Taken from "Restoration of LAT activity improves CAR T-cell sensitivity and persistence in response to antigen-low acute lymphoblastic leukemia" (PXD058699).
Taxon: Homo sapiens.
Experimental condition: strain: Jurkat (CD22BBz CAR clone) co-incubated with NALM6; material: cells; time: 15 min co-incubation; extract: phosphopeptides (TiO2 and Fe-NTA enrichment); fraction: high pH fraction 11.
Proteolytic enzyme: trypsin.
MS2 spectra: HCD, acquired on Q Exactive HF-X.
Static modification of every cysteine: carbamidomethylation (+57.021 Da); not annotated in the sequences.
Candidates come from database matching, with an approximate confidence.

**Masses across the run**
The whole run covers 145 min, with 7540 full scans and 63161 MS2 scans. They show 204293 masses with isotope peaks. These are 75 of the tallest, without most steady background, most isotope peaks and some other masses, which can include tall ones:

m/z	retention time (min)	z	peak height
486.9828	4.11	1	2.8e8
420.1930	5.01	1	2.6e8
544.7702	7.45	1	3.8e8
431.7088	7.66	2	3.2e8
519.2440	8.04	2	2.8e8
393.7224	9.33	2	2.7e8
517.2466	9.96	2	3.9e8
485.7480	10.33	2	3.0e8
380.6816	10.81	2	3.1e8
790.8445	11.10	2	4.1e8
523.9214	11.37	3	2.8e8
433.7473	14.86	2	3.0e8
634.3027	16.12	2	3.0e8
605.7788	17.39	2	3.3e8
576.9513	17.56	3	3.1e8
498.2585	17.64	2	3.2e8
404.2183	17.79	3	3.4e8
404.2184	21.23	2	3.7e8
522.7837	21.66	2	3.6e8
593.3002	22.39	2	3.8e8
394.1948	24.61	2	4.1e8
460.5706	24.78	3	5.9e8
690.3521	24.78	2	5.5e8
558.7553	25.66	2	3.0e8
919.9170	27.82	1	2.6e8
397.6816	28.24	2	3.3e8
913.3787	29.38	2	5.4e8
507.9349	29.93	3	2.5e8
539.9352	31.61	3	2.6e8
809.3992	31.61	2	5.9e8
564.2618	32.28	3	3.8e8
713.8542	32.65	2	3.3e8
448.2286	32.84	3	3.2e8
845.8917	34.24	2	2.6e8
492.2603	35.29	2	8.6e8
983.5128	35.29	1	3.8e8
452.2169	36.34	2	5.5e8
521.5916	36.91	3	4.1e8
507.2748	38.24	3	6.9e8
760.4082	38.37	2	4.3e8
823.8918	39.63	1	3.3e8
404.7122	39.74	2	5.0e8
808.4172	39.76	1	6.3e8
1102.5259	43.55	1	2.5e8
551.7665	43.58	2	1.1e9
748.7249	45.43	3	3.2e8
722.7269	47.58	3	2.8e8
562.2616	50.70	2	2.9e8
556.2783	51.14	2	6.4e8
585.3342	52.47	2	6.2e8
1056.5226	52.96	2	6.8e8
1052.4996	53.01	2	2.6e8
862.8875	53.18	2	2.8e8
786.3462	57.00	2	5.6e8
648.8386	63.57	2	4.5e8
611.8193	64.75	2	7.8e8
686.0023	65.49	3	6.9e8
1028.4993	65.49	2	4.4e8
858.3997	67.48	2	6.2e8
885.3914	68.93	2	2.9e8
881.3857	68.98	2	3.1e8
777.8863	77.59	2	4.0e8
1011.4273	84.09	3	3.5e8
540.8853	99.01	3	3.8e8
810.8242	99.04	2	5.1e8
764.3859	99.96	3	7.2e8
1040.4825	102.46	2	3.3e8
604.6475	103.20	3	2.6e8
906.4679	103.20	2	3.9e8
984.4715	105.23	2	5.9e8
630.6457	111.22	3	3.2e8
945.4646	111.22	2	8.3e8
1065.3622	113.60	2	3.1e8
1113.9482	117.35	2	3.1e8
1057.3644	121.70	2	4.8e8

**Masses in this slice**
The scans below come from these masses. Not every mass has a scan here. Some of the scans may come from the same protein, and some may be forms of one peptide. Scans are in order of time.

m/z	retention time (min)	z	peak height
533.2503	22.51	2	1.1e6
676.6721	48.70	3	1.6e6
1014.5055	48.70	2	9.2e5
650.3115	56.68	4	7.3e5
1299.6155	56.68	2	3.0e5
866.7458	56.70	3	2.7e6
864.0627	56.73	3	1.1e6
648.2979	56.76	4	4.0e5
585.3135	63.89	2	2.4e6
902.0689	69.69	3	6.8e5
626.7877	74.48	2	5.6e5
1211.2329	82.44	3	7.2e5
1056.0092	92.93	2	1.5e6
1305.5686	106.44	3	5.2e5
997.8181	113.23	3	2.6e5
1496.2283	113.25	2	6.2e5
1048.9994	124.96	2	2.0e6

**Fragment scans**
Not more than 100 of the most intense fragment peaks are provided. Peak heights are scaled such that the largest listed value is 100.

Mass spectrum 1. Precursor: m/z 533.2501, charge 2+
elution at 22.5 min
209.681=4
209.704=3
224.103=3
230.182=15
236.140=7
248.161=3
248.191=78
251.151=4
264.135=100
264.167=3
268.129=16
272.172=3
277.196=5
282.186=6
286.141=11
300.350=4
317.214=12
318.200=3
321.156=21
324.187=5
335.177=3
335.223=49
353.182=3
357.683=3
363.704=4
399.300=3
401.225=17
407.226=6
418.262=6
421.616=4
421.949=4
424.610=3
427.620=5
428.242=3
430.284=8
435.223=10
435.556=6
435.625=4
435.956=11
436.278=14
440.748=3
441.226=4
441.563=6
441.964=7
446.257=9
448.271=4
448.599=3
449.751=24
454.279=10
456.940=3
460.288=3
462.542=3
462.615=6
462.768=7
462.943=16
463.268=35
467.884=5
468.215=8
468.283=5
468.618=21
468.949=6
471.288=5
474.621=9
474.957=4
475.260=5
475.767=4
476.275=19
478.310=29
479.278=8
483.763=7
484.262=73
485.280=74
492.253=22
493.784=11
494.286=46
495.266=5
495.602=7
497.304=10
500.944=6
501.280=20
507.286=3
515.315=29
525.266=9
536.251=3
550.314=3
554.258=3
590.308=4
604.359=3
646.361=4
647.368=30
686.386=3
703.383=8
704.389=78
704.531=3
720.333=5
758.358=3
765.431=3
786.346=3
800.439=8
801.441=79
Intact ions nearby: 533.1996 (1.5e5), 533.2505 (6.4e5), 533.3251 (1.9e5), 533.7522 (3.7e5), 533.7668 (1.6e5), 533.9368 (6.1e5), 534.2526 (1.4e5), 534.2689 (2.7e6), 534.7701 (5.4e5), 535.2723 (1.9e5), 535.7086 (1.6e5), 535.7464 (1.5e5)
Best candidate: S(ph)PPGPAGSSPK(+4) (prob. 99%)
From: Zinc finger protein 408 (ZNF408, Q9H9D4)
Peak assignments:
248.191: y2
335.223: y3
479.278: y5
550.314: y6
647.368: y7
324.187: y7^2
704.389: y8
801.441: y9
401.225: y9^2
449.751: y10^2
230.182: y2-H2O
317.214: y3-H2O
318.200: y3-NH3
440.748: y10-H2O^2
264.135: b3-H3PO4
321.156: b4-H3PO4
720.333: b9-H3PO4
484.262: p-H3PO4^2

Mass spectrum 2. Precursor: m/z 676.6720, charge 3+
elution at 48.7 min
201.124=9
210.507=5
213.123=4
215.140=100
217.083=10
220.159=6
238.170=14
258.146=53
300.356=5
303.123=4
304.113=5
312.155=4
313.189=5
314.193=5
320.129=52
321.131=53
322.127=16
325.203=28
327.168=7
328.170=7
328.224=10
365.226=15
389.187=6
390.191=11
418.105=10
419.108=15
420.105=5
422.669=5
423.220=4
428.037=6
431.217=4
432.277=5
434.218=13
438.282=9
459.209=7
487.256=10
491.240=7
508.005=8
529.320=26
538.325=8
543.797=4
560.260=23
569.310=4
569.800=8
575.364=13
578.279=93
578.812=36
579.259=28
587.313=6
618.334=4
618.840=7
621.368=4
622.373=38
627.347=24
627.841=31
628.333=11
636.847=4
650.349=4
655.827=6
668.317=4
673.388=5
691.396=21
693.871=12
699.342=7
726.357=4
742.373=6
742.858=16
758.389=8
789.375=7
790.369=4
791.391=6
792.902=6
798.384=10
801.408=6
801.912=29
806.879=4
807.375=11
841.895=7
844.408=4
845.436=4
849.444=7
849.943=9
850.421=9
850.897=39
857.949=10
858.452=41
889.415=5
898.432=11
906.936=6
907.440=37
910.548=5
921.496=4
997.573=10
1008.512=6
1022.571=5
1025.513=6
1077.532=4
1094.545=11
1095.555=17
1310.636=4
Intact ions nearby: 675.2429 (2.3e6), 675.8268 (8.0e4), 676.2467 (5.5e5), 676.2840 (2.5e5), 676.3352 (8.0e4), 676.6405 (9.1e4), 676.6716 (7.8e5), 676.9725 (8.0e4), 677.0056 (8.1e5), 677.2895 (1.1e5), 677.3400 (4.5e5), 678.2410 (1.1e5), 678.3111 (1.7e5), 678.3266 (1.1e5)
Best candidate: TLLSESSSQSSK(+4)S(ph)PSLSSK(+4) (prob. 99%)
From: Ubiquitin carboxyl-terminal hydrolase 24 (USP24, Q9UPU5)
Peak assignments:
238.170: y2
325.203: y3
438.282: y4
622.373: y6
789.375: y7
921.496: y8
1095.555: y10
1310.636: y12
655.827: y12^2
699.342: y13^2
742.858: y14^2
807.375: y15^2
850.897: y16^2
907.440: y17^2
215.140: b2
328.224: b3
220.159: y2-H2O
691.396: y7-H3PO4
910.548: y9-H3PO4
997.573: y10-H3PO4
650.349: y13-H3PO4^2
693.871: y14-H3PO4^2
758.389: y15-H3PO4^2
801.912: y16-H3PO4^2
841.895: y16-H2O^2
858.452: y17-H3PO4^2
898.432: y17-H2O^2
304.113: internal SES

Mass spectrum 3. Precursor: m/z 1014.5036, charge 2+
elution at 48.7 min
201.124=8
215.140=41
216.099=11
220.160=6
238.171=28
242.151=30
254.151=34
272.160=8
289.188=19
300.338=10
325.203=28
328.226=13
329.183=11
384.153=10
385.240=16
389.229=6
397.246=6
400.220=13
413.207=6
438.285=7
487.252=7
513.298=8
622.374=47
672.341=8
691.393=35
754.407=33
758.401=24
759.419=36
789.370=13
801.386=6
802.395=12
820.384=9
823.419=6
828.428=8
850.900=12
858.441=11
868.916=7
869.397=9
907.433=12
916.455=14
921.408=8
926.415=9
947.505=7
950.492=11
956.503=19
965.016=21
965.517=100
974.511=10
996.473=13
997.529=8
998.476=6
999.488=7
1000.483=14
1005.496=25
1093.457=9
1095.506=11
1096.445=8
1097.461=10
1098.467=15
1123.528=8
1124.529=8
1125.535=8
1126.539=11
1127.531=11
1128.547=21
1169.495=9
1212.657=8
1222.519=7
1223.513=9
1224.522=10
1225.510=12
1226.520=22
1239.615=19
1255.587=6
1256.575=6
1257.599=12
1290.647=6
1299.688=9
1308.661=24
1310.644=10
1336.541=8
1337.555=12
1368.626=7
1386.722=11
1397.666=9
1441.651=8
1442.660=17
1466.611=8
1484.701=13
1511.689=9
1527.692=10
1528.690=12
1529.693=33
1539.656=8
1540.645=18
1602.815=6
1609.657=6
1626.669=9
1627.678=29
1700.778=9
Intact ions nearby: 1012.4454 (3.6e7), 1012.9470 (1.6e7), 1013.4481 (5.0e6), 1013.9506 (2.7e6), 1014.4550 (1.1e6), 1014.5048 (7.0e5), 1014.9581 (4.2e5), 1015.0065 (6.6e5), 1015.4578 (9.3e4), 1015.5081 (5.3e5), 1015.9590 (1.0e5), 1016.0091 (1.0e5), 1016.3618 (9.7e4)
The same neutral mass as scan 2, at another charge and at about the same time. Shared peaks include scan 2's y2, y3, y4, y6, y7, y12, y16^2 and y17^2.
Best candidate: TLLSESSSQSSK(+4)S(ph)PSLSSK(+4) (prob. 95%)
From: Ubiquitin carboxyl-terminal hydrolase 24 (USP24, Q9UPU5)
Peak assignments:
238.171: y2
325.203: y3
438.285: y4
622.374: y6
789.370: y7
1310.644: y12
1397.666: y13
1484.701: y14
1700.778: y16
850.900: y16^2
907.433: y17^2
215.140: b2
328.226: b3
1239.615: b12
220.160: y2-H2O
691.393: y7-H3PO4
1212.657: y12-H3PO4
1299.688: y13-H3PO4
1386.722: y14-H3PO4
758.401: y15-H3PO4^2
1602.815: y16-H3PO4
858.441: y17-H3PO4^2
397.246: b4-H2O
1308.661: b13-H3PO4
965.517: p-H3PO4^2
1005.496: p-H2O^2

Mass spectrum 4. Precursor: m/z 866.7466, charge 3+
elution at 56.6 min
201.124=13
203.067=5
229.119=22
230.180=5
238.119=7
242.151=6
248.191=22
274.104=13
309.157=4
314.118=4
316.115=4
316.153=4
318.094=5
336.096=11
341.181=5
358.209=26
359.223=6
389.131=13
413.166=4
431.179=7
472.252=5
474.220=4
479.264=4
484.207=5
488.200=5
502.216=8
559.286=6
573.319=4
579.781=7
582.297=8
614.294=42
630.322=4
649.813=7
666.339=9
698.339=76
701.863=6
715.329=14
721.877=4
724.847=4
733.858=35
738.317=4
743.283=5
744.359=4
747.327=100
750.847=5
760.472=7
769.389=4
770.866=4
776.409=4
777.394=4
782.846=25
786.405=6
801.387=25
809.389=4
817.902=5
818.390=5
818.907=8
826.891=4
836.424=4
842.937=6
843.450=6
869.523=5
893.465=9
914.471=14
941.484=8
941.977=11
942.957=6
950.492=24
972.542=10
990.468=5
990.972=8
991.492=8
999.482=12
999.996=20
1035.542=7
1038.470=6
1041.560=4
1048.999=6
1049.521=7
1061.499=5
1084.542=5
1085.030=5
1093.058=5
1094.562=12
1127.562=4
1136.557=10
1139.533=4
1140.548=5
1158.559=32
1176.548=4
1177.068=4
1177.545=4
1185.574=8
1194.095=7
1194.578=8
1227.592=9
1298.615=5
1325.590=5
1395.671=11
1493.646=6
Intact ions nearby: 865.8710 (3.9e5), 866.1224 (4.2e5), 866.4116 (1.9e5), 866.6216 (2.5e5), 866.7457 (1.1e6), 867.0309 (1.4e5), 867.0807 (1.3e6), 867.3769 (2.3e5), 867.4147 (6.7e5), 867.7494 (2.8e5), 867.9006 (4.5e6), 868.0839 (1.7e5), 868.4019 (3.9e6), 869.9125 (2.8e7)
Best candidate: LDSDAVNTIESQSVS(ph)PDHNK(+4)EPK(+4) (prob. 95%)
From: tRNA dimethylallyltransferase (TRIT1, Q9H3H1)
Peak assignments:
248.191: y2
972.542: y8
1139.533: y9
770.866: y13^2
999.482: y17^2
1048.999: y18^2
1084.542: y19^2
1185.574: y21^2
229.119: b2
316.153: b3
431.179: b4
502.216: b5
715.329: b7
230.180: y2-H2O
359.223: y3-H2O
1041.560: y9-H3PO4
721.877: y13-H3PO4^2
786.405: y14-H3PO4^2
842.937: y15-H3PO4^2
893.465: y16-H3PO4^2
950.492: y17-H3PO4^2
990.468: y17-H2O^2
990.972: y17-NH3^2
1035.542: y19-H3PO4^2
1093.058: y20-H3PO4^2
1136.557: y21-H3PO4^2
1176.548: y21-H2O^2
1194.095: y22-H3PO4^2
413.166: b4-H2O
484.207: b5-H2O
201.124: a2
474.220: a5
274.104: internal SDA
318.094: internal DSD
389.131: internal DSDA

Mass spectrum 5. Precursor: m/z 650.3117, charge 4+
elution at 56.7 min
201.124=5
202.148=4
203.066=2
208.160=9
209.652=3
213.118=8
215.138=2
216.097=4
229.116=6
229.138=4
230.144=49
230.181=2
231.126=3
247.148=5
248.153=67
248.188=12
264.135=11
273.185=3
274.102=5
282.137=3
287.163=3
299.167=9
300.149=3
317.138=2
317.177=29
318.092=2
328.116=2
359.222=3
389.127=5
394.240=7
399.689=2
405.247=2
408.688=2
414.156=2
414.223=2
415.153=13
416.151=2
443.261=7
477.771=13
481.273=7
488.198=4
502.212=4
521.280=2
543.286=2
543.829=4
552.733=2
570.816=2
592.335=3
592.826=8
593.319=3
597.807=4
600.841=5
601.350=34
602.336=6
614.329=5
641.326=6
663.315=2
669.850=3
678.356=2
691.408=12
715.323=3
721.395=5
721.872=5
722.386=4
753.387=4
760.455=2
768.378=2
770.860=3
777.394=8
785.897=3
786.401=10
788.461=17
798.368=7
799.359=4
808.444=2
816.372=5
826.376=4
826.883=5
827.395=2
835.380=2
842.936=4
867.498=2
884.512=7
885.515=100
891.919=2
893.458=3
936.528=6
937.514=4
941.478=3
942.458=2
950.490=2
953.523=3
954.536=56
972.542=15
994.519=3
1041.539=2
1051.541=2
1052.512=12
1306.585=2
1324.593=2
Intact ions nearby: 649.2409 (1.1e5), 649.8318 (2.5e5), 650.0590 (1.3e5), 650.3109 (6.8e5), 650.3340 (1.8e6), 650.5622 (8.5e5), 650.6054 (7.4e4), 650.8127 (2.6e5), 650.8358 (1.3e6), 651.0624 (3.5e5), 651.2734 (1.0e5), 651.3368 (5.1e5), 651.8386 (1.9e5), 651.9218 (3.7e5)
Same neutral mass as scan 4, in a different charge state and at about the same time. Shared peaks include that scan's b2, b5, b7, y2, y8 and y13^2.
Best candidate: LDSDAVNTIESQSVS(ph)PDHNK(+4)EPK(+4) (prob. 98%)
From: tRNA dimethylallyltransferase (TRIT1, Q9H3H1)
Peak assignments:
248.188: y2
760.455: y6
972.542: y8
663.315: y11^2
770.860: y13^2
835.380: y14^2
891.919: y15^2
942.458: y16^2
229.116: b2
502.212: b5
715.323: b7
816.372: b8
230.181: y2-H2O
359.222: y3-H2O
954.536: y8-H2O
477.771: y8-H2O^2
1041.539: y9-H3PO4
521.280: y9-H3PO4^2
570.816: y10-H3PO4^2
614.329: y11-H3PO4^2
678.356: y12-H3PO4^2
721.872: y13-H3PO4^2
786.401: y14-H3PO4^2
826.376: y14-H2O^2
826.883: y14-NH3^2
842.936: y15-H3PO4^2
893.458: y16-H3PO4^2
950.490: y17-H3PO4^2
798.368: b8-H2O
799.359: b8-NH3
201.124: a2
274.102: internal SDA
318.092: internal DSD
389.127: internal DSDA

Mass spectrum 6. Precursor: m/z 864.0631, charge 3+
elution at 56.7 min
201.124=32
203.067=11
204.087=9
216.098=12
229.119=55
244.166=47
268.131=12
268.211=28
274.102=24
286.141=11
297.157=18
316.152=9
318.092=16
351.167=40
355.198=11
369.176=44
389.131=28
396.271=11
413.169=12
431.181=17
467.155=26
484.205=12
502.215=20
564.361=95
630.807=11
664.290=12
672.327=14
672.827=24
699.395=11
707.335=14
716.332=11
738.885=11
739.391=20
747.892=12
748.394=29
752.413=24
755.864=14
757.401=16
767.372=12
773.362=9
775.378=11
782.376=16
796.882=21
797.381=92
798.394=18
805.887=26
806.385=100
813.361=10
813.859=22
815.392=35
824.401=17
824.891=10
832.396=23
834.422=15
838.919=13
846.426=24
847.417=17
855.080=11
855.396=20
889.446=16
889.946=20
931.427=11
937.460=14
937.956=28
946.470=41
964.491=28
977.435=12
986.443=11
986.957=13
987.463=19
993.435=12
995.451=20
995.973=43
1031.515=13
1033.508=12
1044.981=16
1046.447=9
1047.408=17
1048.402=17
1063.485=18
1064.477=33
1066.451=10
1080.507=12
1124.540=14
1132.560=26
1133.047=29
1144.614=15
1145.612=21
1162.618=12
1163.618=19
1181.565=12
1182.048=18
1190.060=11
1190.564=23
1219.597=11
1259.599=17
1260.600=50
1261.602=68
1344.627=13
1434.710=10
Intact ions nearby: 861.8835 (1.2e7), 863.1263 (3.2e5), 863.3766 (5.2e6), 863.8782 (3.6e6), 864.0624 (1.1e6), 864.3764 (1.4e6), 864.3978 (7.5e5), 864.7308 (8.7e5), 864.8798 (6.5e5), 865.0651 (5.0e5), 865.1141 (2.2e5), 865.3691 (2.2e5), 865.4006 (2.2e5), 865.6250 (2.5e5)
Compared with scan 5, this peptide measures about 8.05 Da lighter. The peaks in common include scan 5's b2 and b5. Shifted by that mass: scan 5's y6 to 752.413, y8 to 964.491.
Best candidate: LDSDAVNTIESQSVS(ph)PDHNKEPK (prob. 90%); else LDSDAVNTIESQS(ph)VSPDHNKEPK (prob. 5%)
Too few site-determining ions to place the modification firmly.
From: tRNA dimethylallyltransferase (TRIT1, Q9H3H1)
Peak assignments, taking the likeliest candidate:
244.166: y2
752.413: y6
964.491: y8
995.451: y17^2
1044.981: y18^2
1080.507: y19^2
229.119: b2
316.152: b3
431.181: b4
502.215: b5
355.198: y3-H2O
946.470: y8-H2O
1033.508: y9-H3PO4
1132.560: y10-H3PO4
1219.597: y11-H3PO4
1434.710: y13-H3PO4
782.376: y14-H3PO4^2
838.919: y15-H3PO4^2
889.446: y16-H3PO4^2
986.443: y17-H2O^2
1031.515: y19-H3PO4^2
1190.060: y22-H3PO4^2
413.169: b4-H2O
484.205: b5-H2O
201.124: a2
274.102: internal SDA
286.141: internal DAV
318.092: internal DSD
389.131: internal DSDA
889.946: y16-H3PO4^2 iso1
1190.564: y22-H3PO4^2 iso1

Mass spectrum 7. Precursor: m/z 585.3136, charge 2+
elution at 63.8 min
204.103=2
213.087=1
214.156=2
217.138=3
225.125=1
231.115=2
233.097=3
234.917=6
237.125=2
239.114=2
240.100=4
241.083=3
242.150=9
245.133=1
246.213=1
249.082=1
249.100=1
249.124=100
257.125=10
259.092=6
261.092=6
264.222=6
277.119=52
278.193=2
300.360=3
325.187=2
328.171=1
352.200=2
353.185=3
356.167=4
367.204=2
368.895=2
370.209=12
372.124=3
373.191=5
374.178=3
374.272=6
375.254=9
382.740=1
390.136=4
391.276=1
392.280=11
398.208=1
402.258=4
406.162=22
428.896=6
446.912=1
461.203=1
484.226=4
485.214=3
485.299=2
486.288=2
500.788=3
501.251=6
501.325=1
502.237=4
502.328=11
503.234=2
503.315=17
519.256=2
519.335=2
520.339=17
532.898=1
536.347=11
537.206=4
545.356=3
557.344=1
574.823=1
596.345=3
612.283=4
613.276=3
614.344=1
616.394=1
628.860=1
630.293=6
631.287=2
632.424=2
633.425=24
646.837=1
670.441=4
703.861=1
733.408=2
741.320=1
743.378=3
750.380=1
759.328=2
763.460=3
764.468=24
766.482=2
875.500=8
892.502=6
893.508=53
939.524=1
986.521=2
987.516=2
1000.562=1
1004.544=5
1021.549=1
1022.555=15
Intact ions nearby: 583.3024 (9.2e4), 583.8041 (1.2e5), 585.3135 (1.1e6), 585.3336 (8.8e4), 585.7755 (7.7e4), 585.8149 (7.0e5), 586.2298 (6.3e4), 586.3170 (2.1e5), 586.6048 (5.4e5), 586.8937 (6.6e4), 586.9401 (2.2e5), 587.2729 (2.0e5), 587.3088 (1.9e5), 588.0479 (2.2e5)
Best candidate: FEEMIQQIK(+4) (prob. 99%)
From: T-complex protein 1 subunit epsilon (CCT5, P48643)
Peak assignments:
264.222: y2
392.280: y3
520.339: y4
633.425: y5
764.468: y6
382.740: y6^2
893.508: y7
1022.555: y8
277.119: b2
406.162: b3
537.206: b4
246.213: y2-H2O
374.272: y3-H2O
375.254: y3-NH3
502.328: y4-H2O
503.315: y4-NH3
616.394: y5-NH3
875.500: y7-H2O
1004.544: y8-H2O
249.124: a2
214.156: internal IQ-CO
217.138: internal MI-CO
233.097: internal EM-CO
241.083: internal EE-H2O
242.150: internal IQ
245.133: internal MI
257.125: internal QQ
259.092: internal EE
261.092: internal EM
356.167: internal EMI-H2O
370.209: internal IQQ
372.124: internal EEM-H2O
373.191: internal MIQ
374.178: internal EMI
390.136: internal EEM
501.251: internal MIQQ
502.237: internal EMIQ

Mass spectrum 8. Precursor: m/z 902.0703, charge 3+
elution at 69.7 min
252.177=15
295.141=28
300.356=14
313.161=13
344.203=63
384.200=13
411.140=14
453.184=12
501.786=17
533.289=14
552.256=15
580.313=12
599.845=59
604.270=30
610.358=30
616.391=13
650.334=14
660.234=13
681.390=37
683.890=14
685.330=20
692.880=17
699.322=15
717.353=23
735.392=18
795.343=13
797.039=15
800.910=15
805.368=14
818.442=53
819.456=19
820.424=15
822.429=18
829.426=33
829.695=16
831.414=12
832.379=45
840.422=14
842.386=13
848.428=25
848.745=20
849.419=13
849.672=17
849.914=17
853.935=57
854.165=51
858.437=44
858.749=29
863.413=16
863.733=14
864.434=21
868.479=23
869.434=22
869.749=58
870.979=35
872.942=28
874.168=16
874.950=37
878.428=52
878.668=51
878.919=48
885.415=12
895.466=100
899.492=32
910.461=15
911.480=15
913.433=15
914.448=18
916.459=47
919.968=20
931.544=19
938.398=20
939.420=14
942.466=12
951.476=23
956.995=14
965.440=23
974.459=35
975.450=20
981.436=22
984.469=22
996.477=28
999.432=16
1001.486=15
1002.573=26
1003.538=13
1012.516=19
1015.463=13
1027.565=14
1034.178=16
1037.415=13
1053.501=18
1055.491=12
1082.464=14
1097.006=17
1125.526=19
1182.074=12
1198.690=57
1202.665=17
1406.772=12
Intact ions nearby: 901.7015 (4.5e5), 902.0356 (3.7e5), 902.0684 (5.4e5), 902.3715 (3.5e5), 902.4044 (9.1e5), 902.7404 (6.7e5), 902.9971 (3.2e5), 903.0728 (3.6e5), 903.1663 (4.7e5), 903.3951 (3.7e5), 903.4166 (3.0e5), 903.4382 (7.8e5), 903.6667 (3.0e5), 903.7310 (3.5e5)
Best candidate: LS(ph)SSGSNCSSGSEGEPVALHAGICVR(+6) (prob. 45%); else LSS(ph)SGSNCSSGSEGEPVALHAGICVR(+6) (prob. 30%); else LSSS(ph)GSNCSSGSEGEPVALHAGICVR(+6) (prob. 20%)
Too few site-determining ions to place the modification firmly.
From: Ubiquitin carboxyl-terminal hydrolase 24 (USP24, Q9UPU5)
Peak assignments, taking the likeliest candidate:
681.390: y6
818.442: y7
1002.573: y9
501.786: y9^2
1198.690: y11
599.845: y11^2
692.880: y13^2
800.910: y15^2
829.426: y16^2
872.942: y17^2
916.459: y18^2
996.477: y19^2
1053.501: y20^2
1097.006: y21^2
1125.526: y22^2
820.424: y16-H2O^2
864.434: y17-NH3^2

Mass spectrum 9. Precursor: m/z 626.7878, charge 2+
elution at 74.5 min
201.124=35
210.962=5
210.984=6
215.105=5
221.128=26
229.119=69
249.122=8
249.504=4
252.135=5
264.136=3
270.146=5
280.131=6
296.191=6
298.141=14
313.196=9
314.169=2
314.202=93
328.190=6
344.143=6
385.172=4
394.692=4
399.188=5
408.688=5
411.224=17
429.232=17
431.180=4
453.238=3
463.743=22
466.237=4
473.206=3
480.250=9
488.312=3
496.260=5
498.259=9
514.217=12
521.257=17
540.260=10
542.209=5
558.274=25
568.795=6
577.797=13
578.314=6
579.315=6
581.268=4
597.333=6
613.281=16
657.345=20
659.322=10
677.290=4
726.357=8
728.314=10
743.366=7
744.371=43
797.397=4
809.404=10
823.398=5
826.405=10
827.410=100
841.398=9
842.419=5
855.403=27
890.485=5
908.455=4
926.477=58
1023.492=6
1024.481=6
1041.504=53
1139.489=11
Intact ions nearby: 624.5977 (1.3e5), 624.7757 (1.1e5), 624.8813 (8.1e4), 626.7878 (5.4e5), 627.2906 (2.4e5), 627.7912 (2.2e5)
Best candidate: LDVT(ph)SVEDYK(+4) (prob. 98%)
From: T-complex protein 1 subunit epsilon (CCT5, P48643)
Peak assignments:
314.202: y2
429.232: y3
558.274: y4
657.345: y5
744.371: y6
1139.489: y9
229.119: b2
328.190: b3
296.191: y2-H2O
540.260: y4-H2O
726.357: y6-H2O
827.410: y7-H3PO4
926.477: y8-H3PO4
463.743: y8-H3PO4^2
1041.504: y9-H3PO4
521.257: y9-H3PO4^2
411.224: b4-H3PO4
498.259: b5-H3PO4
597.333: b6-H3PO4
677.290: b6-H2O
841.398: b8-H3PO4
201.124: a2
577.797: p-H3PO4^2
215.105: internal DV
431.180: internal SVED

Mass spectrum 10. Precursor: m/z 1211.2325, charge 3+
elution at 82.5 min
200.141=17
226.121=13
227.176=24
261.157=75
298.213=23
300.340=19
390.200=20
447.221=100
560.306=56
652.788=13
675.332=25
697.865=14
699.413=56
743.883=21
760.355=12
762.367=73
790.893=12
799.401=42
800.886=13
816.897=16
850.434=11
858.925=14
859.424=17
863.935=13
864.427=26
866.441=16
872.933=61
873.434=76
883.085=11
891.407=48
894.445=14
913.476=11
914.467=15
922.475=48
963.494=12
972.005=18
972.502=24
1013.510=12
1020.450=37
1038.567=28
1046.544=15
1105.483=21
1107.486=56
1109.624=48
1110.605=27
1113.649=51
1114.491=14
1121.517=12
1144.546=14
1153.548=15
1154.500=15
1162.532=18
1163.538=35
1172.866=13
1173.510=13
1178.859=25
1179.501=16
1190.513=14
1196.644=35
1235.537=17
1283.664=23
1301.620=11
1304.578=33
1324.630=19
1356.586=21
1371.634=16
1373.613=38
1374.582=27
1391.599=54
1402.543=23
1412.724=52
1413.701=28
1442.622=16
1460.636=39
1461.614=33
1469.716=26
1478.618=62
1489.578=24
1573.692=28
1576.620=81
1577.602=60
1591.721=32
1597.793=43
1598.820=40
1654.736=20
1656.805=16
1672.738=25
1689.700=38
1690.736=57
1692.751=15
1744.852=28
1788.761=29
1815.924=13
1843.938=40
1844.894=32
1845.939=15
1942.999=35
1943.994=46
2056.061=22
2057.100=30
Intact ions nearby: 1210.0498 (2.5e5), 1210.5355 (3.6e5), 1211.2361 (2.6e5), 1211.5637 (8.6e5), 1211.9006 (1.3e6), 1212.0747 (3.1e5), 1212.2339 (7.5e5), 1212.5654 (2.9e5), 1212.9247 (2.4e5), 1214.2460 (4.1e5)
Best candidate: LIAASSRPNQASSEGQFVVLSSS(ph)QSEESDLGEGGK (prob. 95%)
From: DCC-interacting protein 13-alpha (APPL1, Q9UKG1)
Peak assignments:
261.157: y3
390.200: y4
447.221: y5
560.306: y6
675.332: y7
762.367: y8
891.407: y9
1020.450: y10
1107.486: y11
1235.537: y12
1402.543: y13
1489.578: y14
1576.620: y15
1689.700: y16
1788.761: y17
227.176: b2
298.213: b3
699.413: b7
1038.567: b10
1109.624: b11
1196.644: b12
1283.664: b13
1412.724: b14
1469.716: b15
1597.793: b16
799.401: b16^2
1744.852: b17
872.933: b17^2
1843.938: b18
922.475: b18^2
1942.999: b19
972.005: b19^2
2056.061: b20
1304.578: y13-H3PO4
652.788: y13-H3PO4^2
1391.599: y14-H3PO4
1478.618: y15-H3PO4
1591.721: y16-H3PO4
697.865: b14-H2O^2
790.893: b16-NH3^2
863.935: b17-H2O^2
864.427: b17-NH3^2
913.476: b18-H2O^2
963.494: b19-NH3^2
873.434: b17^2 iso1
972.502: b19^2 iso1
1943.994: b19 iso1

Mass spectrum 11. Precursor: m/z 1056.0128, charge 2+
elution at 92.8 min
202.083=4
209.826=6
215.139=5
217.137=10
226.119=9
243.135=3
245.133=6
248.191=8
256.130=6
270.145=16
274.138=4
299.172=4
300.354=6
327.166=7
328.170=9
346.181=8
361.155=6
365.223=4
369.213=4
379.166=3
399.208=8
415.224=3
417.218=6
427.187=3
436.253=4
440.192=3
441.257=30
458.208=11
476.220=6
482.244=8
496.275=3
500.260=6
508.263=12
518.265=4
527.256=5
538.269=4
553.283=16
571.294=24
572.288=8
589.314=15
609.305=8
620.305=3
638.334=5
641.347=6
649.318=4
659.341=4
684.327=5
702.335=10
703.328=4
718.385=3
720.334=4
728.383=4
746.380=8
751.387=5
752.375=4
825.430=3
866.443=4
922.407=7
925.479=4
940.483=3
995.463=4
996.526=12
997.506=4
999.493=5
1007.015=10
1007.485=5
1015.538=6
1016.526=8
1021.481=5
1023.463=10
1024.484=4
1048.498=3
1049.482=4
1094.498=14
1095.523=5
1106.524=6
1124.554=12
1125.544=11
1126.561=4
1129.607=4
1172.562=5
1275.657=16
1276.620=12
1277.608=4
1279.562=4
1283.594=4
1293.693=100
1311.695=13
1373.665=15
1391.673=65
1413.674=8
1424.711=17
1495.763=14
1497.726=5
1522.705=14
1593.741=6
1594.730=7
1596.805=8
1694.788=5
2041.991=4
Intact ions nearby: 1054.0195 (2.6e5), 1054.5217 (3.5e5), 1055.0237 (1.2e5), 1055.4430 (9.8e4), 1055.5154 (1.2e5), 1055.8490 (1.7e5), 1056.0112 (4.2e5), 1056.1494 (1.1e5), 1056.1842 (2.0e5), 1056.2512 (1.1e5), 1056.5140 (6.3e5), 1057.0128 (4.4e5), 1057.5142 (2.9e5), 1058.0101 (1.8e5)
Best candidate: MLTATAMPTVATSVQS(ph)PYR(+6) (prob. 90%)
From: Ubiquitin carboxyl-terminal hydrolase 24 (USP24, Q9UPU5)
Peak assignments:
441.257: y3
922.407: y7
1023.463: y8
1094.498: y9
1391.673: y12
1522.705: y13
1593.741: y14
1694.788: y15
245.133: b2
346.181: b3
417.218: b4
518.265: b5
720.334: b7
1276.620: b13
638.334: y5-H3PO4
925.479: y8-H3PO4
996.526: y9-H3PO4
1277.608: y11-NH3
1293.693: y12-H3PO4
1373.665: y12-H2O
1424.711: y13-H3PO4
1495.763: y14-H3PO4
1596.805: y15-H3PO4
328.170: b3-H2O
399.208: b4-H2O
500.260: b5-H2O
571.294: b6-H2O
702.335: b7-H2O
999.493: b10-H2O
217.137: a2
1007.015: p-H3PO4^2
215.139: internal LT
256.130: internal TAT-H2O
274.138: internal TAT
369.213: internal PTVA

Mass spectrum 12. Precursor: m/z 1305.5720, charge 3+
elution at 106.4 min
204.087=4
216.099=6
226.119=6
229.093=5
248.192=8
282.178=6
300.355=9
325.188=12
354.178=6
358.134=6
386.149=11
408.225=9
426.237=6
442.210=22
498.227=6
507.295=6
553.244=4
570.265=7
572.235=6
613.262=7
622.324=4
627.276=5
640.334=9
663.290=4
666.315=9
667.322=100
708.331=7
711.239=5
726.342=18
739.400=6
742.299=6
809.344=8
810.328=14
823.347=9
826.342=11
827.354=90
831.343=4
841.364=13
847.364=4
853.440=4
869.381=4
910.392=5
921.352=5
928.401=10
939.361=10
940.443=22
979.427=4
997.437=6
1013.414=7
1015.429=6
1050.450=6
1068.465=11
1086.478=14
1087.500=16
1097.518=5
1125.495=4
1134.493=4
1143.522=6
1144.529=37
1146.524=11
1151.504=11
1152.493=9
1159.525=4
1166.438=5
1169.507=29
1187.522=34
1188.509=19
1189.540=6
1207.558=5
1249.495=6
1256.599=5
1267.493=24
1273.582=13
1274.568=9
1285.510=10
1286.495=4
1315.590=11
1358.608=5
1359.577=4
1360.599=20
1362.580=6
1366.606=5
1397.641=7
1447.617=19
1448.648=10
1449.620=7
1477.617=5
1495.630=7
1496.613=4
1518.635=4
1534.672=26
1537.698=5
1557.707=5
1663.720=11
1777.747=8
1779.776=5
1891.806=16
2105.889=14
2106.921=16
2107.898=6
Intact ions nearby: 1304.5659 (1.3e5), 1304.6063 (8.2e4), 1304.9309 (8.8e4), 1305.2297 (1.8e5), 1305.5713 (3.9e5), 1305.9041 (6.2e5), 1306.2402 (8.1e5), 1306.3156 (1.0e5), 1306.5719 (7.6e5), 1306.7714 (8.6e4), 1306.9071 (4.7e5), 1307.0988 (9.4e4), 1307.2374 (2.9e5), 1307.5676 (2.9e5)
Best candidate: VGS(ph)QGSDLDSSATPINTVDVNNESSSEGFICPQCMK(+4) (prob. 55%); else VGSQGS(ph)DLDSSATPINTVDVNNESSSEGFICPQCMK(+4) (prob. 45%)
Too few site-determining ions to place the modification firmly.
From: Early endosome antigen 1 (EEA1, Q15075)
Peak assignments, taking the likeliest candidate:
282.178: y2
442.210: y3
570.265: y4
667.322: y5
827.354: y6
940.443: y7
1087.500: y8
1144.529: y9
1273.582: y10
1360.599: y11
1447.617: y12
1534.672: y13
1663.720: y14
1777.747: y15
1891.806: y16
2105.889: y18
1315.590: y23^2
711.239: b7
939.361: b9
1285.510: b13
1495.630: b15
553.244: y4-NH3
810.328: y6-NH3
823.347: y14-H2O^2
1537.698: y28-NH3^2
226.119: b3-H3PO4
354.178: b4-H3PO4
498.227: b6-H3PO4
613.262: b7-H3PO4
726.342: b8-H3PO4
841.364: b9-H3PO4
921.352: b9-H2O
928.401: b10-H3PO4
1015.429: b11-H3PO4
1086.478: b12-H3PO4
1166.438: b12-H2O
1187.522: b13-H3PO4
1267.493: b13-H2O
1397.641: b15-H3PO4
1477.617: b15-H2O
216.099: internal NT
229.093: internal NN
325.188: internal PIN
358.134: internal NNE
386.149: internal CPQ
426.237: internal TPIN
640.334: internal PINTVD

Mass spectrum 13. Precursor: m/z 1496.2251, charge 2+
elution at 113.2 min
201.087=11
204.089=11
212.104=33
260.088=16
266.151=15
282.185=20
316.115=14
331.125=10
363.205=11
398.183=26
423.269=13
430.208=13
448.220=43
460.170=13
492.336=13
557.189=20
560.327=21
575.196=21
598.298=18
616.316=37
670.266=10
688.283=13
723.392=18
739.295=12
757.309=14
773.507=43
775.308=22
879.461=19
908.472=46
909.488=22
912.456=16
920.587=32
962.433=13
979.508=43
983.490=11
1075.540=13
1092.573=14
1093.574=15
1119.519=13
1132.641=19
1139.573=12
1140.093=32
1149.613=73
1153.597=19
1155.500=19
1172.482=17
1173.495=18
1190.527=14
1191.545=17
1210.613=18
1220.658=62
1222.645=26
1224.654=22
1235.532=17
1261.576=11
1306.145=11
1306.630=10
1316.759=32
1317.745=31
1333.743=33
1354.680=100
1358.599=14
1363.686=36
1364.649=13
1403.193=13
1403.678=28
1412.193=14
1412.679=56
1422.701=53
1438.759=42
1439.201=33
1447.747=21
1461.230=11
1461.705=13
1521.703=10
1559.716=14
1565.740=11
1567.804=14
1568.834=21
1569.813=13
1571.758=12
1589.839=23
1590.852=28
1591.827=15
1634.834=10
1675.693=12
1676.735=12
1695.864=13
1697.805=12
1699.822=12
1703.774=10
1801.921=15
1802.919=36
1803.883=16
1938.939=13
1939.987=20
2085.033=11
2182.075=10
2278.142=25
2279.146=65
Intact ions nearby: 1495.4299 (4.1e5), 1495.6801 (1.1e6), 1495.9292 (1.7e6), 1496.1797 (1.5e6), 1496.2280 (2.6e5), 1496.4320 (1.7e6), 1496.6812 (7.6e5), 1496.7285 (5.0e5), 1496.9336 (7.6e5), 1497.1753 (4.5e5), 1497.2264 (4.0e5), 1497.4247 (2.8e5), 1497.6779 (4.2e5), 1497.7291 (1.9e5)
Best candidate: APPPPSS(ph)PPPGGAPDGSEPSPDFPALLVEK(+4) (prob. 65%); else APPPPS(ph)SPPPGGAPDGSEPSPDFPALLVEK(+4) (prob. 25%)
Too few site-determining ions to place the modification firmly.
From: Phosphatidylinositol 3-kinase regulatory subunit beta (PIK3R2, O00459)
Peak assignments, taking the likeliest candidate:
492.336: y4
773.507: y7
920.587: y8
1132.641: y10
1316.759: y12
1589.839: y15
1801.921: y17
2278.142: y23
1139.573: y23^2
1412.193: y28^2
266.151: b3
363.205: b4
1190.527: b13
1675.693: b18
1306.630: y26-NH3^2
1403.193: y28-H2O^2
1403.678: y28-NH3^2
616.316: b7-H3PO4
1590.852: y15 iso1
2279.146: y23 iso1

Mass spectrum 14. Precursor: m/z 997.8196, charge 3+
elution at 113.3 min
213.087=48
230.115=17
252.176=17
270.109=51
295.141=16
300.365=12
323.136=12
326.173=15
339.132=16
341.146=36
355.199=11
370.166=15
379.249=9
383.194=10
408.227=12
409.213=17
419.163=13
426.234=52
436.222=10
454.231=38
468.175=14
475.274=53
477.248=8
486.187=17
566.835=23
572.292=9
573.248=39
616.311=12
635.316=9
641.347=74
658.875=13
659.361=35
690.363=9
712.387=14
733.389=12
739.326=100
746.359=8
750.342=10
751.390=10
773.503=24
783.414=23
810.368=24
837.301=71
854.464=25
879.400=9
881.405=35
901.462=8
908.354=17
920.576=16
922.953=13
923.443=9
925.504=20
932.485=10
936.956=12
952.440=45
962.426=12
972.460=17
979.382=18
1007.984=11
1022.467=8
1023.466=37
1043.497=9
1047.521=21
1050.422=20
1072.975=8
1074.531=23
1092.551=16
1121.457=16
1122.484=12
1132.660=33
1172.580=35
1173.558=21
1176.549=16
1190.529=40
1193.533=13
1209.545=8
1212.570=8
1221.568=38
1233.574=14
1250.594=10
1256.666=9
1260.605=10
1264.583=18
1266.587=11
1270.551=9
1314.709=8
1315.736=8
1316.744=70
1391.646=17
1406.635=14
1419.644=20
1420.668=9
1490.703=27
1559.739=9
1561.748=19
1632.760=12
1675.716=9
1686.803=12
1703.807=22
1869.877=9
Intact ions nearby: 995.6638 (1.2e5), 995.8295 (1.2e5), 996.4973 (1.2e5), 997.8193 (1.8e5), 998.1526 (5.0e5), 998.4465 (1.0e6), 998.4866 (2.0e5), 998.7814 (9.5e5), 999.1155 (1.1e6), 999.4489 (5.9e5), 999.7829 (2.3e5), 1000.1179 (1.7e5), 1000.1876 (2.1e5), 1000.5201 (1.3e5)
Best candidate: APPPPSS(ph)PPPGGAPDGSEPSPDFPALLVEK(+4) (prob. 70%); else APPPPS(ph)SPPPGGAPDGSEPSPDFPALLVEK(+4) (prob. 20%)
Too few site-determining ions to place the modification firmly.
From: Phosphatidylinositol 3-kinase regulatory subunit beta (PIK3R2, O00459)
Peak assignments, taking the likeliest candidate:
379.249: y3
773.503: y7
920.576: y8
1132.660: y10
566.835: y10^2
1316.744: y12
658.875: y12^2
901.462: y17^2
1266.587: y25^2
1190.529: b13
1675.716: b18
616.311: b7-H3PO4
1092.551: b13-H3PO4

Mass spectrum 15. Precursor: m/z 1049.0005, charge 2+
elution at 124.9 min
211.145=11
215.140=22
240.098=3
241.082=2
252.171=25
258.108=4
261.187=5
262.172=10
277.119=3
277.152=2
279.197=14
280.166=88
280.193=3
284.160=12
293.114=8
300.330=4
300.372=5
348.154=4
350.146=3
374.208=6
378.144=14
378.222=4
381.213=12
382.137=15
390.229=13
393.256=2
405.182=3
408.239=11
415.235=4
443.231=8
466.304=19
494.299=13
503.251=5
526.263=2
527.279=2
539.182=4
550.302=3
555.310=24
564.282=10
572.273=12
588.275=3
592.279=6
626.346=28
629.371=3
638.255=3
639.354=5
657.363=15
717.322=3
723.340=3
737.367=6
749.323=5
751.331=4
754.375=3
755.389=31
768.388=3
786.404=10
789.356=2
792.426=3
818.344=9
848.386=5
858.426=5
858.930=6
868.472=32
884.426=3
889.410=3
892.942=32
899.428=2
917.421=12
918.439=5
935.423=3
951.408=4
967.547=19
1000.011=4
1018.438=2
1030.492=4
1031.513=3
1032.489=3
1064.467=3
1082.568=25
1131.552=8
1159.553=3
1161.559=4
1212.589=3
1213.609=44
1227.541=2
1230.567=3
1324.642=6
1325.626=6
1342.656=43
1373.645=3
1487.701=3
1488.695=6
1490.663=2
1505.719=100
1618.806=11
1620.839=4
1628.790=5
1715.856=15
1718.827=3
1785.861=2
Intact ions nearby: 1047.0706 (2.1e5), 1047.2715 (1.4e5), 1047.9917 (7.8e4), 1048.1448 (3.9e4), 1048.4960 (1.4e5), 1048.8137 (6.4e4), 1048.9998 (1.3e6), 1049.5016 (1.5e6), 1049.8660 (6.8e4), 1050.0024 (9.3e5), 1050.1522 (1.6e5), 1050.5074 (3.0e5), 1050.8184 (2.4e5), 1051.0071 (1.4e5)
Best candidate: TLS(ph)PIYEMDVIEAFEQK(+4) (prob. 99%)
From: BTB/POZ domain-containing protein 8 (BTBD8, Q5XKL5)
Peak assignments:
279.197: y2
408.239: y3
555.310: y4
626.346: y5
755.389: y6
868.472: y7
967.547: y8
1082.568: y9
1213.609: y10
1342.656: y11
1505.719: y12
1618.806: y13
1715.856: y14
858.426: y14^2
215.140: b2
382.137: b3
592.279: b5
261.187: y2-H2O
262.172: y2-NH3
390.229: y3-H2O
1324.642: y11-H2O
1325.626: y11-NH3
1487.701: y12-H2O
1488.695: y12-NH3
892.942: y15-H3PO4^2
284.160: b3-H3PO4
381.213: b4-H3PO4
494.299: b5-H3PO4
657.363: b6-H3PO4
786.404: b7-H3PO4
1131.552: b10-H3PO4
564.282: a5
1000.011: p-H3PO4^2
211.145: internal PI
240.098: internal EQ-H2O
258.108: internal EQ
277.119: internal FE
293.114: internal YE
348.154: internal EAF
374.208: internal PIY
378.144: internal LS(ph)P
503.251: internal PIYE
539.182: internal YEMD
749.323: internal PIYEMD
858.930: y14^2 iso1

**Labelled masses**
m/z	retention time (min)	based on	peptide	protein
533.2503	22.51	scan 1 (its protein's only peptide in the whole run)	S(ph)PPGPAGSSPK(+4)	ZNF408 (rests on one peptide)
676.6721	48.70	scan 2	TLLSESSSQSSK(+4)S(ph)PSLSSK(+4)	USP24
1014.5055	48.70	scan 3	TLLSESSSQSSK(+4)S(ph)PSLSSK(+4)	USP24
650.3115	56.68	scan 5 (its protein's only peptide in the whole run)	LDSDAVNTIESQSVS(ph)PDHNK(+4)EPK(+4)	TRIT1 (rests on one peptide)
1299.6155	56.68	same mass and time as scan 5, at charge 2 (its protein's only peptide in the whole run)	LDSDAVNTIESQSVS(ph)PDHNK(+4)EPK(+4)	TRIT1 (rests on one peptide)
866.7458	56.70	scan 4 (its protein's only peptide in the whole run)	LDSDAVNTIESQSVS(ph)PDHNK(+4)EPK(+4)	TRIT1 (rests on one peptide)
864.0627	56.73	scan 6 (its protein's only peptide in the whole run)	LDSDAVNTIESQSVS(ph)PDHNKEPK (site uncertain)	TRIT1 (rests on one peptide)
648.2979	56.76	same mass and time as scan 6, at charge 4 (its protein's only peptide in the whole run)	LDSDAVNTIESQSVS(ph)PDHNKEPK (site uncertain)	TRIT1 (rests on one peptide)
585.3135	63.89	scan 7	FEEMIQQIK(+4)	CCT5
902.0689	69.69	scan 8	LS(ph)SSGSNCSSGSEGEPVALHAGICVR(+6) (site uncertain)	USP24
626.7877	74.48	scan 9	LDVT(ph)SVEDYK(+4)	CCT5
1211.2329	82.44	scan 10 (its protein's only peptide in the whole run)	LIAASSRPNQASSEGQFVVLSSS(ph)QSEESDLGEGGK	APPL1 (rests on one peptide)
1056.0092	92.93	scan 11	MLTATAMPTVATSVQS(ph)PYR(+6)	USP24
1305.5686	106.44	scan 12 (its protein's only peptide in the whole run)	VGS(ph)QGSDLDSSATPINTVDVNNESSSEGFICPQCMK(+4) (site uncertain)	EEA1 (rests on one peptide)
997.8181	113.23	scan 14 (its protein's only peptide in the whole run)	APPPPSS(ph)PPPGGAPDGSEPSPDFPALLVEK(+4) (site uncertain)	PIK3R2 (rests on one peptide)
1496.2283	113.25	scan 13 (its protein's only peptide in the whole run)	APPPPSS(ph)PPPGGAPDGSEPSPDFPALLVEK(+4) (site uncertain)	PIK3R2 (rests on one peptide)
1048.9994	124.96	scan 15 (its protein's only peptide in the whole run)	TLS(ph)PIYEMDVIEAFEQK(+4)	BTBD8 (rests on one peptide)

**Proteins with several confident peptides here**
- Scans 2, 3, 8 and 11: 3 peptides of Ubiquitin carboxyl-terminal hydrolase 24 (USP24, Q9UPU5). These scans cover residues 899-917, 1129-1147 and 1370-1395 of its 2620 residues.
- Scans 7 and 9: 2 peptides of T-complex protein 1 subunit epsilon (CCT5, P48643). These scans cover residues 266-275 and 285-293 of its 541 residues.